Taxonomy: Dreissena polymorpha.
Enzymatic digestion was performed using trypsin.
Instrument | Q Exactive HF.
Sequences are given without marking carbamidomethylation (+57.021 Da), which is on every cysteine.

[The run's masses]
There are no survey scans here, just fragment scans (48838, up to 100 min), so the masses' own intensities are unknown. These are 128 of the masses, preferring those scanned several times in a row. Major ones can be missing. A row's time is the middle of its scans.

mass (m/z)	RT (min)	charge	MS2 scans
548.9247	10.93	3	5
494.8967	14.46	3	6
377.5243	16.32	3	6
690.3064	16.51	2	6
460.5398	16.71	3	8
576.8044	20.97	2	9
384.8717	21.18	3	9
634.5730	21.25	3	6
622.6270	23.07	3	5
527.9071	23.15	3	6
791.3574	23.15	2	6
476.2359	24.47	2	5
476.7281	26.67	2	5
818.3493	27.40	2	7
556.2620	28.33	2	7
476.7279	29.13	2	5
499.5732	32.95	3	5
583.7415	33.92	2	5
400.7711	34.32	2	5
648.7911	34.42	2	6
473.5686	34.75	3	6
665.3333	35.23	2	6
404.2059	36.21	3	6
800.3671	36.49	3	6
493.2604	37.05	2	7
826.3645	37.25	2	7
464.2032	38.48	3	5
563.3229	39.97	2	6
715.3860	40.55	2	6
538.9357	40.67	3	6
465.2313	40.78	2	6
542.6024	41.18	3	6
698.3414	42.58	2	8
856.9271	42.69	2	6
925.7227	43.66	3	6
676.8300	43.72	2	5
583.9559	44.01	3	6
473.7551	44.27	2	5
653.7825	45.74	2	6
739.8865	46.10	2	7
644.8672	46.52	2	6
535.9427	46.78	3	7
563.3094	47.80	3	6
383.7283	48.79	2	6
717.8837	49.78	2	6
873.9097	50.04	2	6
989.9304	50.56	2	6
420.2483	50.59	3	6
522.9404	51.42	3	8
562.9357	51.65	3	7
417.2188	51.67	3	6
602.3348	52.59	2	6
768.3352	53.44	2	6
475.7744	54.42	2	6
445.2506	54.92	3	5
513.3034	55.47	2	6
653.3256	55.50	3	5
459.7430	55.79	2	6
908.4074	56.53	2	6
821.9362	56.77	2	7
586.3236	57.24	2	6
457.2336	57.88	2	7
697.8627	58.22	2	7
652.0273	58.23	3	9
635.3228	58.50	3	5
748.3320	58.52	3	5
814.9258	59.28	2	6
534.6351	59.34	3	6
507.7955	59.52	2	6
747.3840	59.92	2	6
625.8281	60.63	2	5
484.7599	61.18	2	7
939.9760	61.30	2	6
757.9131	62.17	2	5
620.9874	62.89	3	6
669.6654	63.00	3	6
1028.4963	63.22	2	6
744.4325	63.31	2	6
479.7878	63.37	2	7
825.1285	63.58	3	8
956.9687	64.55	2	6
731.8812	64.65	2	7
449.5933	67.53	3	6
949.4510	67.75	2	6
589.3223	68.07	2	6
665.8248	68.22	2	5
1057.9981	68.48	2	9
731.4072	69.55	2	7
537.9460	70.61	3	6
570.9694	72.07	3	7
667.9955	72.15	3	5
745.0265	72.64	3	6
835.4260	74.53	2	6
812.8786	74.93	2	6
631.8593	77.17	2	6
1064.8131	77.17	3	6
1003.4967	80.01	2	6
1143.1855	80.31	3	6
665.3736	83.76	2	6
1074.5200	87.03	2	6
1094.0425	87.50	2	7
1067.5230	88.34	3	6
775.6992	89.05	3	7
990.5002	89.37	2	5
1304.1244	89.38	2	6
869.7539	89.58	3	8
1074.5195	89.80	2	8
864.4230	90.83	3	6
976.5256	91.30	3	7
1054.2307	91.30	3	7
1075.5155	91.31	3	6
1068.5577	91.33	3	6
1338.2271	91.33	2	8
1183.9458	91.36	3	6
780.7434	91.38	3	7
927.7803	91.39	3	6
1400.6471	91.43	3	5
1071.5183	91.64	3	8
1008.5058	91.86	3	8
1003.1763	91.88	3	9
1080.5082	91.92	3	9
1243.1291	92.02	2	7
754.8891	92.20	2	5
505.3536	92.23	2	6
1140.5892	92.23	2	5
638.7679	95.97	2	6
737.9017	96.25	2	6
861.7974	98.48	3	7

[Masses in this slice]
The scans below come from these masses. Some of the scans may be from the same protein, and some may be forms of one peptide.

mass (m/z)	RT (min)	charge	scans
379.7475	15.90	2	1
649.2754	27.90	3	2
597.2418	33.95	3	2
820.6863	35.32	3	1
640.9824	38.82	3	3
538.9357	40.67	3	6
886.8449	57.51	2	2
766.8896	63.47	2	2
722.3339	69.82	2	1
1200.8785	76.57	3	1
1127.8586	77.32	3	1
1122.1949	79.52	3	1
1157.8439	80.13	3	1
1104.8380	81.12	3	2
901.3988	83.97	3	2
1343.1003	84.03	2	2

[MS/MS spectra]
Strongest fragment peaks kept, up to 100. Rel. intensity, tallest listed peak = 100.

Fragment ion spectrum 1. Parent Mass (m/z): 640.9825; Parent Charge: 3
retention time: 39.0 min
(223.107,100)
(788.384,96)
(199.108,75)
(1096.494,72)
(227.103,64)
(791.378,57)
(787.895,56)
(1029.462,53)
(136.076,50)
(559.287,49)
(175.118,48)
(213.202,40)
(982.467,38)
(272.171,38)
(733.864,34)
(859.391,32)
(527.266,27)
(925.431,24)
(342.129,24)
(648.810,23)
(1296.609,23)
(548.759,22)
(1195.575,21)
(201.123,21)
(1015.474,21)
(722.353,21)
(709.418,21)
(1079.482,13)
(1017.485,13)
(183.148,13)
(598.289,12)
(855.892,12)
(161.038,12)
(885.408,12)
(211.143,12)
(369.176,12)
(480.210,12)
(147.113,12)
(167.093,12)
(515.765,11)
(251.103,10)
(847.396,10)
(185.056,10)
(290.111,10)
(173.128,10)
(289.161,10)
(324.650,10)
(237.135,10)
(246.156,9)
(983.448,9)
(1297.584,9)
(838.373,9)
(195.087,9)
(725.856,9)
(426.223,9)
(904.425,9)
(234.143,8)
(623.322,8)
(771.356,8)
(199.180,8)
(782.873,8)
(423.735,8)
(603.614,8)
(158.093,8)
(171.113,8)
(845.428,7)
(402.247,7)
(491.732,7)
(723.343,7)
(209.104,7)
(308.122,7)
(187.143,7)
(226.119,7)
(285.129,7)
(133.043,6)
Candidate: IPEN[Deamidated]GITVNGHFNTHNR
Chance of being right: 99%
Source protein: Sushi, von Willebrand factor type A, EGF and pentraxin domain-containing protein 1 (DPMN_082738, A0A9D3Y9T2)
Fragment ions:
  788.384 y6
  1096.494 y9
  791.378 y14^2
  175.118 y1
  982.467 y8
  733.864 y13^2
  527.266 y4
  925.431 y7
  342.129 int. PEN[Deamidated]
  648.810 y11^2
  1296.609 y11
  548.759 y9^2
  1195.575 y10
  1079.482 y9-NH3
  183.148 a2
  598.289 y10^2
  855.892 y15^2
  211.143 b2
  847.396 y15-NH3^2
  289.161 y2
  426.223 y3
  904.425 y16^2
  771.356 y6-NH3
  782.873 y14-NH3^2
  158.093 y1-NH3
  491.732 y8^2

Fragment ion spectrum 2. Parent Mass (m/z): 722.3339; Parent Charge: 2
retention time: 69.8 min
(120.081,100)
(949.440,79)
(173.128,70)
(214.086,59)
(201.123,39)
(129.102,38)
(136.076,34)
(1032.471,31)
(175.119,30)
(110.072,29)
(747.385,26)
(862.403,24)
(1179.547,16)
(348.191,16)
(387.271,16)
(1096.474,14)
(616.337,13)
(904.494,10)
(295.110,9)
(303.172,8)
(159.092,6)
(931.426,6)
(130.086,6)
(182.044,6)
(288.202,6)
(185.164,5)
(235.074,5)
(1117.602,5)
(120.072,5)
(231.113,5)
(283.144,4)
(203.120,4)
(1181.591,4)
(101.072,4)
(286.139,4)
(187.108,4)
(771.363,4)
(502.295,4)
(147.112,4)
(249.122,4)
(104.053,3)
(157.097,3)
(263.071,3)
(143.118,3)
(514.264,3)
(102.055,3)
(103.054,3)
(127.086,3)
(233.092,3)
Candidate: no reliable match

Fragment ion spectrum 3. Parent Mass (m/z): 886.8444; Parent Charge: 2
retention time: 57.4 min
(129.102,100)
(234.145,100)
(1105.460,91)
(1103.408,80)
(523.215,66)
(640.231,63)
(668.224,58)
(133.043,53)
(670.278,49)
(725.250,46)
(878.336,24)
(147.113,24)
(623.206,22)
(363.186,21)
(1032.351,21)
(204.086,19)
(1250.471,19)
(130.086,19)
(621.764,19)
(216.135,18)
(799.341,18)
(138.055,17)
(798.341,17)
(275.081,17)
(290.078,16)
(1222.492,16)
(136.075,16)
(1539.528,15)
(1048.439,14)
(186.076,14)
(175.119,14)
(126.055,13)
Candidate: CLCN[Ammonia-loss]HGYSGAFCESK
Chance of being right: 75%
Runners-up: something unlisted (confidence 25%)
Source protein: Sushi, von Willebrand factor type A, EGF and pentraxin domain-containing protein 1 (DPMN_082738, A0A9D3Y9T2), if the peptide is right
Fragment ions:
  129.102 y1-H2O
  234.145 y2
  1105.460 y10
  1103.408 b10
  523.215 y4
  640.231 a5
  668.224 b5
  133.043 a1
  670.278 y5
  725.250 b6
  878.336 precursor-NH3^2
  147.113 y1
  363.186 y3
  1032.351 b9
  1250.471 b11
  130.086 y1-NH3
  621.764 y11^2
  216.135 y2-H2O
  798.341 y7
  290.078 int. CE
  136.075 Y immonium
  1539.528 b13
  1048.439 y9

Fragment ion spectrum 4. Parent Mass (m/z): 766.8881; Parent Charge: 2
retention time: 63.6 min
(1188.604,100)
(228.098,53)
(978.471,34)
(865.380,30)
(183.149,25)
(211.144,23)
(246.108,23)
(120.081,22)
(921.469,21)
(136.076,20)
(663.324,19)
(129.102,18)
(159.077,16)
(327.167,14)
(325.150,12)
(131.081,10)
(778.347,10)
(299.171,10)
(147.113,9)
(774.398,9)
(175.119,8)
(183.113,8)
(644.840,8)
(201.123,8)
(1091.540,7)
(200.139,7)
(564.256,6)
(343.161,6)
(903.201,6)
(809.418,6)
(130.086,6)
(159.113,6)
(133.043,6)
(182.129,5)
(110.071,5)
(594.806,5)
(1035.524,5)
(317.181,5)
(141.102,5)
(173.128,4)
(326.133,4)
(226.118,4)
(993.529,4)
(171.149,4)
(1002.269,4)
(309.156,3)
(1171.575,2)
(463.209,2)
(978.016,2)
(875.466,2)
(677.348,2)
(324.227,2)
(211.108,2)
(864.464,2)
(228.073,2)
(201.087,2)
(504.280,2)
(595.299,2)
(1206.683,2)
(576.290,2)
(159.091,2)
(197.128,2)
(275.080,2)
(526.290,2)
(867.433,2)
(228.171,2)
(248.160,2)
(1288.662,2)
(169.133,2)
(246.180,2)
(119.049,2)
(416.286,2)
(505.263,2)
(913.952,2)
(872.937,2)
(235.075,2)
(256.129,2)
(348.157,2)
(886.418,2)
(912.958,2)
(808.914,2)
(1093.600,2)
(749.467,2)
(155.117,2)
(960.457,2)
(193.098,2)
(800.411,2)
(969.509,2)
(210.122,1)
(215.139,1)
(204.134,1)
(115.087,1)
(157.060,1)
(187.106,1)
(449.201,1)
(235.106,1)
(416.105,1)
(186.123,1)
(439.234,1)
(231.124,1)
Candidate: SASVPIISDVTCQR
Chance of being right: 99%
Source protein: Peptidase S1 domain-containing protein (DPMN_026703, A0A9D4RDS5)
Fragment ions:
  1188.604 y10
  228.098 b3-H2O
  978.471 y8
  865.380 y7
  183.149 int. PI-CO
  211.144 int. PI
  246.108 b3
  663.324 y5
  159.077 b2
  327.167 b4-H2O
  131.081 a2
  778.347 y6
  175.119 y1
  183.113 int. IS-H2O
  201.123 int. IS
  1091.540 y9
  564.256 y4
  159.113 int. SV-CO
  133.043 C(cam) immonium
  594.806 y10^2
  173.128 int. IS-CO
  1171.575 y10-NH3
  463.209 y3
  324.227 int. PII
  197.128 int. VP
  526.290 int. PIISD
  169.133 int. VP-CO
  960.457 y8-H2O
  187.106 int. SV

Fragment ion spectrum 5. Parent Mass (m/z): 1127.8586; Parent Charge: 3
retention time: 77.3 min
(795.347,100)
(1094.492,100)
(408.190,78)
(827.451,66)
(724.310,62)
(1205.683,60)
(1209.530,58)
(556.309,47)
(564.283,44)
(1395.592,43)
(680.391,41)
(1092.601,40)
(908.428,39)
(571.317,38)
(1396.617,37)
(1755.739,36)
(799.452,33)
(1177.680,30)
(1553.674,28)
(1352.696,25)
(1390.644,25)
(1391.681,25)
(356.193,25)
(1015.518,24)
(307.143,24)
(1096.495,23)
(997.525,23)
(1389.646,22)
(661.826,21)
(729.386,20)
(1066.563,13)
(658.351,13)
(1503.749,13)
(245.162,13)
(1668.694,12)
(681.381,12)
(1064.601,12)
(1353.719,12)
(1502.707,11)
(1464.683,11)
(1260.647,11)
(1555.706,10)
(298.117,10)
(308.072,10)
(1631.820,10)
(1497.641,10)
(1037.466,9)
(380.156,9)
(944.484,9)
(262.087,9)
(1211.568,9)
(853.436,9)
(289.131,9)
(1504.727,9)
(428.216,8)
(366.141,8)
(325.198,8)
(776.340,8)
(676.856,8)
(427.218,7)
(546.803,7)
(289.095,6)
Candidate: AGVQPARFPPAIM[Oxidation]CLSDGTWDGEIACGVTCK selected as M+1
Chance of being right: 99%
Source protein: Sushi, von Willebrand factor type A, EGF and pentraxin domain-containing protein 1 (DPMN_082738, A0A9D3Y9T2)
Fragment ions:
  795.347 y7
  1094.492 y10
  408.190 y3
  827.451 b8
  724.310 y6
  1205.683 b12
  1209.530 y11
  564.283 y5
  1395.592 y12
  680.391 b7
  1092.601 b11
  908.428 y8
  1755.739 y16
  799.452 a8
  1177.680 a12
  1553.674 y14
  1352.696 b13
  356.193 b4
  307.143 y2
  1668.694 y15
  1064.601 a11
  1464.683 y26^2
  308.072 int. M[Oxidation]C
  1037.466 y9
  262.087 int. TC
  289.131 y2-H2O
  325.198 int. PAR
  676.856 b13^2
  546.803 b11^2
  289.095 int. ACG

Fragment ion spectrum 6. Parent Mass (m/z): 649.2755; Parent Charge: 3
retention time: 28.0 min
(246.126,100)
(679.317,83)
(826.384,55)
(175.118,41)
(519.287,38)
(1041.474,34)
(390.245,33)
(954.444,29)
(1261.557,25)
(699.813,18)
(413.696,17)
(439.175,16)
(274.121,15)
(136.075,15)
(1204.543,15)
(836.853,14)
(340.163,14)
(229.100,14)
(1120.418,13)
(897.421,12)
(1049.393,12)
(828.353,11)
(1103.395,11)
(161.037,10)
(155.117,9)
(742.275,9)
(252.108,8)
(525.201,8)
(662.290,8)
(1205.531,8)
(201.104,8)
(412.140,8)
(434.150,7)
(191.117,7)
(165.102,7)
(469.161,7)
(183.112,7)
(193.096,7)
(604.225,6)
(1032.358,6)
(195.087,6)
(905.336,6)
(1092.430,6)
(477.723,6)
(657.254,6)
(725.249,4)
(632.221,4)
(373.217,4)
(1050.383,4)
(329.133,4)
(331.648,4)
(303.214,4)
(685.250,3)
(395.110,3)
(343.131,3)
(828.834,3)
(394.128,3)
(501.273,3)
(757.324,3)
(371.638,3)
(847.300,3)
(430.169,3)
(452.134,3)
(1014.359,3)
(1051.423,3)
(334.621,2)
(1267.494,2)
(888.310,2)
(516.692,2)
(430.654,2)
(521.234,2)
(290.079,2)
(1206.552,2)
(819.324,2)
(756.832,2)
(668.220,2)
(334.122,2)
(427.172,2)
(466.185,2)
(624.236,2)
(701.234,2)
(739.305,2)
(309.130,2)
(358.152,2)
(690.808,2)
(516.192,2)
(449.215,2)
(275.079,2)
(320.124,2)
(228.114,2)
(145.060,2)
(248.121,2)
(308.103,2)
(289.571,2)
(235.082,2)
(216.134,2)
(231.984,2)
Candidate: CLCNHGYSGAFCESKR
Chance of being right: 99%
Source protein: Sushi, von Willebrand factor type A, EGF and pentraxin domain-containing protein 1 (DPMN_082738, A0A9D3Y9T2)
Fragment ions:
  246.126 a2
  679.317 y5
  826.384 y6
  175.118 y1
  519.287 y4
  1041.474 y9
  390.245 y3
  954.444 y8
  1261.557 y11
  699.813 y12^2
  413.696 y6^2
  274.121 b2
  136.075 Y immonium
  1204.543 y10
  836.853 y14^2
  340.163 y5^2
  1120.418 b10
  897.421 y7
  1049.393 b9
  1103.395 b10-NH3
  742.275 b6
  252.108 int. NH
  525.201 b9^2
  662.290 y5-NH3
  412.140 int. CNH
  434.150 b3
  469.161 int. CNHG
  1032.358 b9-NH3
  195.087 int. HG
  905.336 b7
  1092.430 a10
  477.723 y8^2
  657.254 a5
  725.249 b6-NH3
  373.217 y3-NH3
  331.648 y5-NH3^2
  303.214 y2
  685.250 b5
  343.131 b5^2
  501.273 y4-H2O
  371.638 b6^2
  334.621 b5-NH3^2
  1267.494 b11
  888.310 b7-NH3
  516.692 b9-NH3^2
  521.234 y9^2
  290.079 int. CE
  756.832 y13^2
  668.220 b5-NH3
  334.122 b5-H2O^2
  309.130 int. NHG
  358.152 int. HGY
  690.808 y12-H2O^2
  516.192 b9-H2O^2
  449.215 y7^2
  275.079 int. CN
  145.060 int. SG
  308.103 int. FC
  216.134 int. SK

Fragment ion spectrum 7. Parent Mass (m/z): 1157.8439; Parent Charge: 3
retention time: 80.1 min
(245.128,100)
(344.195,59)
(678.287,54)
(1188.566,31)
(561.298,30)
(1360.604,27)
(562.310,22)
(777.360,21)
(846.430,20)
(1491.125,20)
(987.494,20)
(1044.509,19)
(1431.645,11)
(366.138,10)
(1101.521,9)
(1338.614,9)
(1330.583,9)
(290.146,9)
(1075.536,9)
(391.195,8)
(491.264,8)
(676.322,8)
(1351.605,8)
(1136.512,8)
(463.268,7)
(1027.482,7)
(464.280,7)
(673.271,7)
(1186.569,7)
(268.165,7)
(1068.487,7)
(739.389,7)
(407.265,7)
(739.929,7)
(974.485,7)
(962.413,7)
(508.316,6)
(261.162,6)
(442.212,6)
Candidate: TLTPN[Deamidated]MVCAGYLEGGIDSCAGDSGGPLVCEVDR
Chance of being right: 70%
Runners-up: TLTPNMVCAGYLEGGIDSCAGDSGGPLVCEVDR selected as M+1 (confidence 20%)
The 1 Da shift has two readings: isotope or deamidation.
Source protein: Peptidase S1 domain-containing protein (DPMN_026703, A0A9D4RDS5)
Fragment ions for the leading candidate:
  678.287 y5
  1188.566 y11
  1360.604 y13
  777.360 y6
  987.494 y8
  1044.509 y9
  1431.645 y14
  1101.521 y10
  290.146 y2
  1027.482 y9-NH3
  268.165 int. GPL

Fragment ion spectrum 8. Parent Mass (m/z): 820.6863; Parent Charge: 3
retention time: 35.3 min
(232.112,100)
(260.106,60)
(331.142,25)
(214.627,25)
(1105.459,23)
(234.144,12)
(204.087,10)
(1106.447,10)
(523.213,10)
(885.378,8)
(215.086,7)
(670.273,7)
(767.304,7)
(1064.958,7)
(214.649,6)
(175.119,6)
Candidate: CVAPNKCLCNHGYSGAFCESK selected as M+1
Chance of being right: 90%
Source protein: Sushi, von Willebrand factor type A, EGF and pentraxin domain-containing protein 1 (DPMN_082738, A0A9D3Y9T2)
Fragment ions:
  232.112 a2
  260.106 b2
  331.142 b3
  1105.459 y10
  234.144 y2
  523.213 y4
  885.378 y8
  670.273 y12-NH3^2
  1064.958 y18^2

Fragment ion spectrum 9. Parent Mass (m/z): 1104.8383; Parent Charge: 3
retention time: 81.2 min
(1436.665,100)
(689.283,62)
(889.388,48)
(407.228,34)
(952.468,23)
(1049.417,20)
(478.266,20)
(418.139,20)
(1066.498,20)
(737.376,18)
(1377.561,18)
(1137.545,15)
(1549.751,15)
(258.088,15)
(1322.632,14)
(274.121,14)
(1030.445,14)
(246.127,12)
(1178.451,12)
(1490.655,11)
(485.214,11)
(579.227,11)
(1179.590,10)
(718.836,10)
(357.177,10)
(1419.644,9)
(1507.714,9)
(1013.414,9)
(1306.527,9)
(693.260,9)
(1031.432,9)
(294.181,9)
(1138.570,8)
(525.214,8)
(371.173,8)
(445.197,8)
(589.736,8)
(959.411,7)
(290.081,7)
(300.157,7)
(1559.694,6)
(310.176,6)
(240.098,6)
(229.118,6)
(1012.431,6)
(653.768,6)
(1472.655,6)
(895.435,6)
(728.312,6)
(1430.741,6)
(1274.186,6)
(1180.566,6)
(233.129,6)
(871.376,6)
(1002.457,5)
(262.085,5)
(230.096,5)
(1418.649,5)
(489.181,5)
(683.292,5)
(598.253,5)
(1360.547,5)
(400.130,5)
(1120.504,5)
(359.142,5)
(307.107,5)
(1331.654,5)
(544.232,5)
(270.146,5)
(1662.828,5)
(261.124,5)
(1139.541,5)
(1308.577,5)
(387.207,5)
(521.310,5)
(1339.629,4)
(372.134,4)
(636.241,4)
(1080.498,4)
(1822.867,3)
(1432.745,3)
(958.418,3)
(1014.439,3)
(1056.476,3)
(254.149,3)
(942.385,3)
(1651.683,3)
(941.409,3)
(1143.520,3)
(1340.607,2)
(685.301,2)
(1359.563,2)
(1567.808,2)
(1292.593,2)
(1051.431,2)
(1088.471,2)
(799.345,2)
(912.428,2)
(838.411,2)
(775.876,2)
Candidate: CPTGYGGPVCEQALCILPCLNGGTCVAPYK
Chance of being right: 95%
Runners-up: PCTGYGGPVCEQALCILPCLNGGTCVAPYK (confidence 5%)
The peaks leave doubt about the order of one residue pair.
Source protein: Sushi, von Willebrand factor type A, EGF and pentraxin domain-containing protein 1 (DPMN_082738, A0A9D3Y9T2)
Fragment ions for the leading candidate:
  1436.665 y13
  889.388 b9
  407.228 y3
  952.468 y9
  1049.417 b10
  478.266 y4
  418.139 int. CEQ
  1066.498 y10
  737.376 y6
  1377.561 b13
  1549.751 y14
  258.088 b2
  274.121 int. LC
  246.127 int. LC-CO
  1178.451 b11
  1490.655 b14
  485.214 int. PCLN
  579.227 b5
  1179.590 y11
  718.836 y13^2
  1419.644 y13-NH3
  1306.527 b12
  693.260 b7
  371.173 int. LPC
  290.081 int. CE
  310.176 y2
  1472.655 b14-H2O
  895.435 y8
  233.129 int. PY-CO
  871.376 b9-H2O
  262.085 int. TC
  230.096 a2
  1418.649 y13-H2O
  1360.547 b13-NH3
  400.130 int. CEQ-H2O
  359.142 b3
  1662.828 y15
  261.124 int. PY
  387.207 int. LCI
  1339.629 y12
  636.241 b6
  1822.867 y16
  254.149 int. GPV
  685.301 int. PVCEQA
  1359.563 b13-H2O
  838.411 y7

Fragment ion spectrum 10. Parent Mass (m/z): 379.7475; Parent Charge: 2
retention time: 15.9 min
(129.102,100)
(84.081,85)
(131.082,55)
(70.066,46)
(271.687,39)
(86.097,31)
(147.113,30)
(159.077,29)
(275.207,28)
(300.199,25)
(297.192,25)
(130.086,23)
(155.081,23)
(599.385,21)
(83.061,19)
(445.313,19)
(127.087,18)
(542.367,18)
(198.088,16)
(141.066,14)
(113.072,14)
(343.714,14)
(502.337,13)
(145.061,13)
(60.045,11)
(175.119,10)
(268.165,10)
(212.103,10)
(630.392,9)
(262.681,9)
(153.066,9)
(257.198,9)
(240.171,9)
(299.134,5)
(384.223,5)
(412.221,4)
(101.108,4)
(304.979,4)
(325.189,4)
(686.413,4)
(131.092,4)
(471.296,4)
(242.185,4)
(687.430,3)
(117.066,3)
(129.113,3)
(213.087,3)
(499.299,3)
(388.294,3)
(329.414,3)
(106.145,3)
Candidate: KGANLKK
Chance of being right: 85%
Runners-up: something unlisted (confidence 15%)
Source protein: Uncharacterized protein (DPMN_146862, A0A9D4J2F2)
Fragment ions:
  129.102 y1-H2O
  84.081 K-NH3 immonium
  86.097 L/I immonium
  147.113 y1
  275.207 y2
  130.086 y1-NH3
  502.337 y4
  630.392 y6
  257.198 y2-H2O
  101.108 a1
  388.294 y3

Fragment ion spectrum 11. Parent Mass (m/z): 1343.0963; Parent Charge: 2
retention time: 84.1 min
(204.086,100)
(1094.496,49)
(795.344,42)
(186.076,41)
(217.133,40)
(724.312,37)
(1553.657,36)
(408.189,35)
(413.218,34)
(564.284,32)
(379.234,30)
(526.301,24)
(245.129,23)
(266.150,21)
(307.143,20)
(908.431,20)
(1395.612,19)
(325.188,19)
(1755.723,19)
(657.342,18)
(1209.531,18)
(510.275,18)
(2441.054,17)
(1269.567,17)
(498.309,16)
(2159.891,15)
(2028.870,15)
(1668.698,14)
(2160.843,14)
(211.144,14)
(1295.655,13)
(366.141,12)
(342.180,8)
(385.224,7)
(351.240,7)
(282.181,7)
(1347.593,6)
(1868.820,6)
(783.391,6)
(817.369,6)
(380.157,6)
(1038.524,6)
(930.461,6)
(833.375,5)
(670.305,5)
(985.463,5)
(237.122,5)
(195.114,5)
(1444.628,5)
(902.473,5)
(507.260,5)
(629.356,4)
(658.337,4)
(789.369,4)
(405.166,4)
Candidate: FPPAIMCLSDGTWDGEIACGVTCK
Chance of being right: 99%
Source protein: Sushi, von Willebrand factor type A, EGF and pentraxin domain-containing protein 1 (DPMN_082738, A0A9D3Y9T2)
Fragment ions:
  1094.496 y10
  795.344 y7
  217.133 a2
  724.312 y6
  1553.657 y14
  408.189 y3
  413.218 b4
  564.284 y5
  379.234 int. PPAI
  526.301 b5
  245.129 b2
  266.150 int. PPA
  307.143 y2
  908.431 y8
  1395.612 y12
  1755.723 y16
  657.342 b6
  1209.531 y11
  510.275 int. PPAIM
  2441.054 y22
  1269.567 y23^2
  498.309 a5
  2159.891 y19
  2028.870 y18
  1668.698 y15
  342.180 b3
  385.224 a4
  282.181 int. PAI
  1868.820 y17
  817.369 b7
  930.461 b8
  670.305 int. PPAIMC
  195.114 int. PP
  507.260 y4

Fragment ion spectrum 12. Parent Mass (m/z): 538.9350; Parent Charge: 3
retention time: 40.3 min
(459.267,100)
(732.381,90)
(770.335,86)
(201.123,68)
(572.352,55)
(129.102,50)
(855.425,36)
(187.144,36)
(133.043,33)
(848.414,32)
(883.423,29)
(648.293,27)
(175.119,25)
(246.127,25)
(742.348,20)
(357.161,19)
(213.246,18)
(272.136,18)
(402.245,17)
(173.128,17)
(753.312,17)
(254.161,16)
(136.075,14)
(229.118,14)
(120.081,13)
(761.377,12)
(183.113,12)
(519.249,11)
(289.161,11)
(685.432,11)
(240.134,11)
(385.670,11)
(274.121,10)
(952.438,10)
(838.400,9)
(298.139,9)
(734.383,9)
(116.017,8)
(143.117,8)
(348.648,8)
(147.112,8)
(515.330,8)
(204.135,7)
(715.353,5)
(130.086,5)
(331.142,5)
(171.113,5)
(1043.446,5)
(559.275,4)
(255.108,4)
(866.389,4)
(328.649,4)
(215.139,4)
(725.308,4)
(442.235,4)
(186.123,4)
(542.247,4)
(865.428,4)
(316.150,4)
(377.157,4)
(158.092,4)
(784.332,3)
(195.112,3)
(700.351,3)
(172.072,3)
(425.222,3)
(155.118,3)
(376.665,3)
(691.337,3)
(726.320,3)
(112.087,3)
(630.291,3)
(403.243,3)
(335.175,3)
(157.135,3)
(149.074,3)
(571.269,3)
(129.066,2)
Candidate: RPCQNGGICLGLNR
Chance of being right: 99%
Source protein: Sushi, von Willebrand factor type A, EGF and pentraxin domain-containing protein 1 (DPMN_082738, A0A9D3Y9T2)
Fragment ions:
  459.267 y4
  732.381 y6
  770.335 b7
  572.352 y5
  855.425 a8
  133.043 C(cam) immonium
  883.423 b8
  175.119 y1
  246.127 int. IC-CO
  357.161 b6^2
  272.136 y2-NH3
  402.245 y3
  753.312 b7-NH3
  254.161 b2
  289.161 y2
  385.670 b7^2
  274.121 int. IC
  143.117 int. GI-CO
  348.648 b6-NH3^2
  715.353 y6-NH3
  331.142 int. GIC
  171.113 int. GI
  1043.446 b9
  866.389 b8-NH3
  328.649 b5^2
  442.235 y4-NH3
  542.247 b4
  377.157 b7-NH3^2
  158.092 y1-NH3
  172.072 int. NG
  376.665 b7-H2O^2
  112.087 R-NH3 immonium

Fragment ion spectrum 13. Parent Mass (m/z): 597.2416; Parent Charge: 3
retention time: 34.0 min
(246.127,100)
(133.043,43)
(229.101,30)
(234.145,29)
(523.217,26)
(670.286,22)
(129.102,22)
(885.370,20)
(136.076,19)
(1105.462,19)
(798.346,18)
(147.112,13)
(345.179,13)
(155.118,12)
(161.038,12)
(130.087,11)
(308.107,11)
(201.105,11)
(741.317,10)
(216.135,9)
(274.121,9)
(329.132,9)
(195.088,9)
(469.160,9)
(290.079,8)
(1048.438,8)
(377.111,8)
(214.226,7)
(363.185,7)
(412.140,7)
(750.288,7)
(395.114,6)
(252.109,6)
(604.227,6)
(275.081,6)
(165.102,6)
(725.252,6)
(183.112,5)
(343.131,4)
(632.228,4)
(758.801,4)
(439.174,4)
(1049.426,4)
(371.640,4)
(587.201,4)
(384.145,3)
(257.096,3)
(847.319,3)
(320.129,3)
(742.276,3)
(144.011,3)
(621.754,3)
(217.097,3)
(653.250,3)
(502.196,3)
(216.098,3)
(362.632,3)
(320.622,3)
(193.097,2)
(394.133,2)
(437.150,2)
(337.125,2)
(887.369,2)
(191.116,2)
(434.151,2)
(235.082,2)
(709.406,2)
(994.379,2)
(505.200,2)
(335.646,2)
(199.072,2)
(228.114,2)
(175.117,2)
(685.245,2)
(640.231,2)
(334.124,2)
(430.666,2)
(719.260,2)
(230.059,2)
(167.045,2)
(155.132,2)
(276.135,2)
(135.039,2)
Compared with scan 6, the neutral mass is about 156.10 Da lighter. The peaks in common include that scan's b2, b3, b5, b5^2, b6 and b6^2. Shifted by that mass: scan 6's y2 to 147.112 (y1 here), y3 to 234.145 (y2 here), y4 to 363.185 (y3 here), y5 to 523.217 (y4 here), y6 to 670.286 (y5 here).
Candidate: CLCNHGYSGAFCESK
Chance of being right: 99%
Source protein: Sushi, von Willebrand factor type A, EGF and pentraxin domain-containing protein 1 (DPMN_082738, A0A9D3Y9T2)
Fragment ions:
  246.127 a2
  133.043 a1
  234.145 y2
  523.217 y4
  670.286 y5
  129.102 y1-H2O
  885.370 y8
  136.076 Y immonium
  1105.462 y10
  798.346 y7
  147.112 y1
  345.179 y3-H2O
  130.087 y1-NH3
  308.107 int. FC
  741.317 y6
  216.135 y2-H2O
  274.121 b2
  195.088 int. HG
  469.160 int. CNHG
  290.079 int. CE
  1048.438 y9
  377.111 int. CES
  363.185 y3
  412.140 int. CNH
  750.288 y13-NH3^2
  252.109 int. NH
  275.081 int. CN
  725.252 b6-NH3
  343.131 b5^2
  758.801 y13^2
  371.640 b6^2
  742.276 b6
  653.250 y5-NH3
  216.098 int. SGA
  362.632 b6-H2O^2
  437.150 int. FCE
  434.151 b3
  505.200 y4-H2O
  335.646 y5^2
  685.245 b5
  334.124 b5-H2O^2
  276.135 int. GAF

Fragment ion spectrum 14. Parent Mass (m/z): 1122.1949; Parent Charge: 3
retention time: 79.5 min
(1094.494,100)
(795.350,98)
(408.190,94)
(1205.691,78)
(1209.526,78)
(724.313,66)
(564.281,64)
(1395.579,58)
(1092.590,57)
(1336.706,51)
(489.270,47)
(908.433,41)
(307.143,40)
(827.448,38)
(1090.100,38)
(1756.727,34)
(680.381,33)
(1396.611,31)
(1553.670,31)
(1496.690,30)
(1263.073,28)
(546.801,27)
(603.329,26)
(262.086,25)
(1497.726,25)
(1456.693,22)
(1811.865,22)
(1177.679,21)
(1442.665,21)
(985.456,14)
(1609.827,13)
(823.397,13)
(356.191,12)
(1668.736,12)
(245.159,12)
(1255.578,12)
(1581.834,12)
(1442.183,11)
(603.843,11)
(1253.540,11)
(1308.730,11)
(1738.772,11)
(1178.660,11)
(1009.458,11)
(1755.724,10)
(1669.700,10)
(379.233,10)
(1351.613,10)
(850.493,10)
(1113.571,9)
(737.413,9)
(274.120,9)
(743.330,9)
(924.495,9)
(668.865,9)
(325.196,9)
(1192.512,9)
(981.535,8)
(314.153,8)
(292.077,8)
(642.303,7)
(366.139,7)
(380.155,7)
Relative to scan 11, the neutral mass is about 679.38 Da heavier. Shared peaks include that scan's y5, y6, y7, y8, y10, y11, y14 and y16. Shifted by that mass: scan 11's b2 to 924.495 (b9 here), b4 to 1092.590 (b11 here), b5 to 1205.691 (b12 here), b6 to 1336.706 (b13 here), b8 to 1609.827 (b15 here).
Candidate: AGVQPARFPPAIMCLSDGTWDGEIACGVTCK
Chance of being right: 99%
Source protein: Sushi, von Willebrand factor type A, EGF and pentraxin domain-containing protein 1 (DPMN_082738, A0A9D3Y9T2)
Fragment ions:
  1094.494 y10
  795.350 y7
  408.190 y3
  1205.691 b12
  1209.526 y11
  724.313 y6
  564.281 y5
  1395.579 y12
  1092.590 b11
  1336.706 b13
  908.433 y8
  307.143 y2
  827.448 b8
  680.381 b7
  1553.670 y14
  1496.690 y27-NH3^2
  546.801 b11^2
  262.086 int. TC
  1811.865 b17
  1177.679 a12
  1609.827 b15
  356.191 b4
  1581.834 a15
  1755.724 y16
  379.233 int. PPAI
  274.120 int. CL
  924.495 b9
  668.865 b13^2
  325.196 int. PAR
  1192.512 y11-NH3
  292.077 int. MC

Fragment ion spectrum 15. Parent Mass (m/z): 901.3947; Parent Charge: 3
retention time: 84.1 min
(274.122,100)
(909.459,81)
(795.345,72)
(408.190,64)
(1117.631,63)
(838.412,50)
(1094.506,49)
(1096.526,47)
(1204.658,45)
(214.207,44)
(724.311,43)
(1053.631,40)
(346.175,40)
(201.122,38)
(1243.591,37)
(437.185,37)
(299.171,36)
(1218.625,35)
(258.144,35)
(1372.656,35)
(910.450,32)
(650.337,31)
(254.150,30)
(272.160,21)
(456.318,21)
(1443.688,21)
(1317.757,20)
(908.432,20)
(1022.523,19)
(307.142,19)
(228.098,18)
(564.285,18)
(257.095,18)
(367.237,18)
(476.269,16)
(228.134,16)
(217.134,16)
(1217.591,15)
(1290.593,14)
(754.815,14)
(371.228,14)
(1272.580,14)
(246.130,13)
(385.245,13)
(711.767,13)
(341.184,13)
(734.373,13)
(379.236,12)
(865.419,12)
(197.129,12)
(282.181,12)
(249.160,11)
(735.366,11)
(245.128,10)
Candidate: FPPAIM[Oxidation]CLSDGTWDGEIACGVTCK selected as M+1
Chance of being right: 60%
Runners-up: FPPAIMCLSDGTW[Oxidation]DGEIACGVTCK selected as M+1 (confidence 25%)
The site of the modification is ambiguous.
Source protein: Sushi, von Willebrand factor type A, EGF and pentraxin domain-containing protein 1 (DPMN_082738, A0A9D3Y9T2)
Fragment ions for the leading candidate:
  795.345 y7
  408.190 y3
  1094.506 y10
  724.311 y6
  908.432 y8
  307.142 y2
  564.285 y5
  217.134 a2
  245.128 b2

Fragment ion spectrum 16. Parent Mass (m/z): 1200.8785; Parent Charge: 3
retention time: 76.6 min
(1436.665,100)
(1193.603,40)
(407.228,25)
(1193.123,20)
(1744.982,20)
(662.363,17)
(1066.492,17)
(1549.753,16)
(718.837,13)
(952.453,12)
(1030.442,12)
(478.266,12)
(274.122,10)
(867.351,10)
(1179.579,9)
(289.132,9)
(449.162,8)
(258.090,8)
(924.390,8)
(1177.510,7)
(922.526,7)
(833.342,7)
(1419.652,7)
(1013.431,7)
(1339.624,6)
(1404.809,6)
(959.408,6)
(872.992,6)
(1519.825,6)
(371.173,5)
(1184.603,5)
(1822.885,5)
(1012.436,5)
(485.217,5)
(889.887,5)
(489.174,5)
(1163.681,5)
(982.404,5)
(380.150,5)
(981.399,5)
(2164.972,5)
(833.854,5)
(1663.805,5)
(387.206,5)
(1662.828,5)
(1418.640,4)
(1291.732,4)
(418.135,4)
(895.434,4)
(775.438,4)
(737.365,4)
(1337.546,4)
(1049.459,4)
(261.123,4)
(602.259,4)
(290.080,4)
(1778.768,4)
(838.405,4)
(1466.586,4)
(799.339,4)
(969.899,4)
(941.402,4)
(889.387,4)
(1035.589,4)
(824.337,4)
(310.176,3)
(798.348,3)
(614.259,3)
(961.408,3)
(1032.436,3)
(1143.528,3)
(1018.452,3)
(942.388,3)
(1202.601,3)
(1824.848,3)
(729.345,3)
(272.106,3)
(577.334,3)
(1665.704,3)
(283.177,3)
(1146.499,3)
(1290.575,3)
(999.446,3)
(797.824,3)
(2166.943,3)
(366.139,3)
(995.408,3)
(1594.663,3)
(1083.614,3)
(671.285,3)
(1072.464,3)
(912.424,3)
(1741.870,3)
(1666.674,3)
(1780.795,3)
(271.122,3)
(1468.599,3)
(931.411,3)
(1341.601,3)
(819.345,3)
Against scan 9, this peptide measures about 288.12 Da heavier. The peaks in common include that scan's y10, y11, y12, y13, y13^2, y14, y15 and y16. Moved by the same mass: that scan's b5 to 867.351 (b7 here), b7 to 981.399 (b9 here), b9 to 1177.510 (b11 here), b10 to 1337.546 (b12 here), b11 to 1466.586 (b13 here).
Candidate: CKCPTGYGGPVCEQALCILPCLNGGTCVAPYK
Chance of being right: 99%
Source protein: Sushi, von Willebrand factor type A, EGF and pentraxin domain-containing protein 1 (DPMN_082738, A0A9D3Y9T2)
Fragment ions:
  1436.665 y13
  407.228 y3
  1066.492 y10
  1549.753 y14
  718.837 y13^2
  952.453 y9
  478.266 y4
  274.122 int. LC
  867.351 b7
  1179.579 y11
  289.132 b2
  449.162 b3
  258.090 int. CP
  1177.510 b11
  833.342 b15^2
  1419.652 y13-NH3
  1339.624 y12
  371.173 int. LPC
  1822.885 y16
  485.217 int. PCLN
  889.887 b16^2
  489.174 int. CEQA
  982.404 b9 13C
  981.399 b9
  2164.972 b19
  387.206 int. LCI
  1662.828 y15
  1418.640 y13-H2O
  895.434 y8
  737.365 y6
  1337.546 b12
  1049.459 y10-NH3
  261.123 int. PY
  290.080 int. CE
  1778.768 b16
  838.405 y7
  1466.586 b13
  969.899 b17^2
  824.337 b15-H2O^2
  310.176 y2
  614.259 int. PVCEQ
  272.106 b2-NH3
  577.334 y5
  1665.704 b15
  797.824 b14^2
  1594.663 b14
  271.122 b2-H2O

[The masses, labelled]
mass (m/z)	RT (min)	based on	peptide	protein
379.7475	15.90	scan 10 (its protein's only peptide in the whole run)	KGANLKK	Uncharacterized protein (A0A9D4J2F2) (rests on one peptide)
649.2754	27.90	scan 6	CLCNHGYSGAFCESKR	Sushi, von Willebrand factor type A, EGF and pentraxin domain-containing protein 1 (A0A9D3Y9T2)
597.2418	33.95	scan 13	CLCNHGYSGAFCESK	Sushi, von Willebrand factor type A, EGF and pentraxin domain-containing protein 1 (A0A9D3Y9T2)
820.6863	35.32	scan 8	CVAPNKCLCNHGYSGAFCESK selected as M+1	Sushi, von Willebrand factor type A, EGF and pentraxin domain-containing protein 1 (A0A9D3Y9T2)
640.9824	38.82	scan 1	IPEN[Deamidated]GITVNGHFNTHNR	Sushi, von Willebrand factor type A, EGF and pentraxin domain-containing protein 1 (A0A9D3Y9T2)
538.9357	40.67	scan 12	RPCQNGGICLGLNR	Sushi, von Willebrand factor type A, EGF and pentraxin domain-containing protein 1 (A0A9D3Y9T2)
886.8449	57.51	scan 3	CLCN[Ammonia-loss]HGYSGAFCESK (uncertain)	Sushi, von Willebrand factor type A, EGF and pentraxin domain-containing protein 1 (A0A9D3Y9T2), if the peptide is right
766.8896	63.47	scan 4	SASVPIISDVTCQR	Peptidase S1 domain-containing protein (A0A9D4RDS5)
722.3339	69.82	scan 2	unknown	-
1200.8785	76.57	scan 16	CKCPTGYGGPVCEQALCILPCLNGGTCVAPYK	Sushi, von Willebrand factor type A, EGF and pentraxin domain-containing protein 1 (A0A9D3Y9T2)
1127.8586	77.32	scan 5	AGVQPARFPPAIM[Oxidation]CLSDGTWDGEIACGVTCK selected as M+1	Sushi, von Willebrand factor type A, EGF and pentraxin domain-containing protein 1 (A0A9D3Y9T2)
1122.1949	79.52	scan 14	AGVQPARFPPAIMCLSDGTWDGEIACGVTCK	Sushi, von Willebrand factor type A, EGF and pentraxin domain-containing protein 1 (A0A9D3Y9T2)
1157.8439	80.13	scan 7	TLTPN[Deamidated]MVCAGYLEGGIDSCAGDSGGPLVCEVDR (uncertain)	Peptidase S1 domain-containing protein (A0A9D4RDS5)
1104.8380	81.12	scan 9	CPTGYGGPVCEQALCILPCLNGGTCVAPYK	Sushi, von Willebrand factor type A, EGF and pentraxin domain-containing protein 1 (A0A9D3Y9T2)
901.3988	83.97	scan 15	FPPAIM[Oxidation]CLSDGTWDGEIACGVTCK selected as M+1 (site uncertain)	Sushi, von Willebrand factor type A, EGF and pentraxin domain-containing protein 1 (A0A9D3Y9T2)
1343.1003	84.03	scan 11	FPPAIMCLSDGTWDGEIACGVTCK	Sushi, von Willebrand factor type A, EGF and pentraxin domain-containing protein 1 (A0A9D3Y9T2)

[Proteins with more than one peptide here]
- Scans 1, 5, 6, 8, 9, 11, 12, 13, 14, 15 and 16: 9 peptides of Sushi, von Willebrand factor type A, EGF and pentraxin domain-containing protein 1 (DPMN_082738, A0A9D3Y9T2). These scans cover residues 3383-3399, 3535-3611 and 3638-3659 of its 3661 residues. Scan 3 may belong here too.
- Scans 4 and 7: 2 peptides of Peptidase S1 domain-containing protein (DPMN_026703, A0A9D4RDS5). These scans cover residues 140-153 and 157-189 of its 230 residues.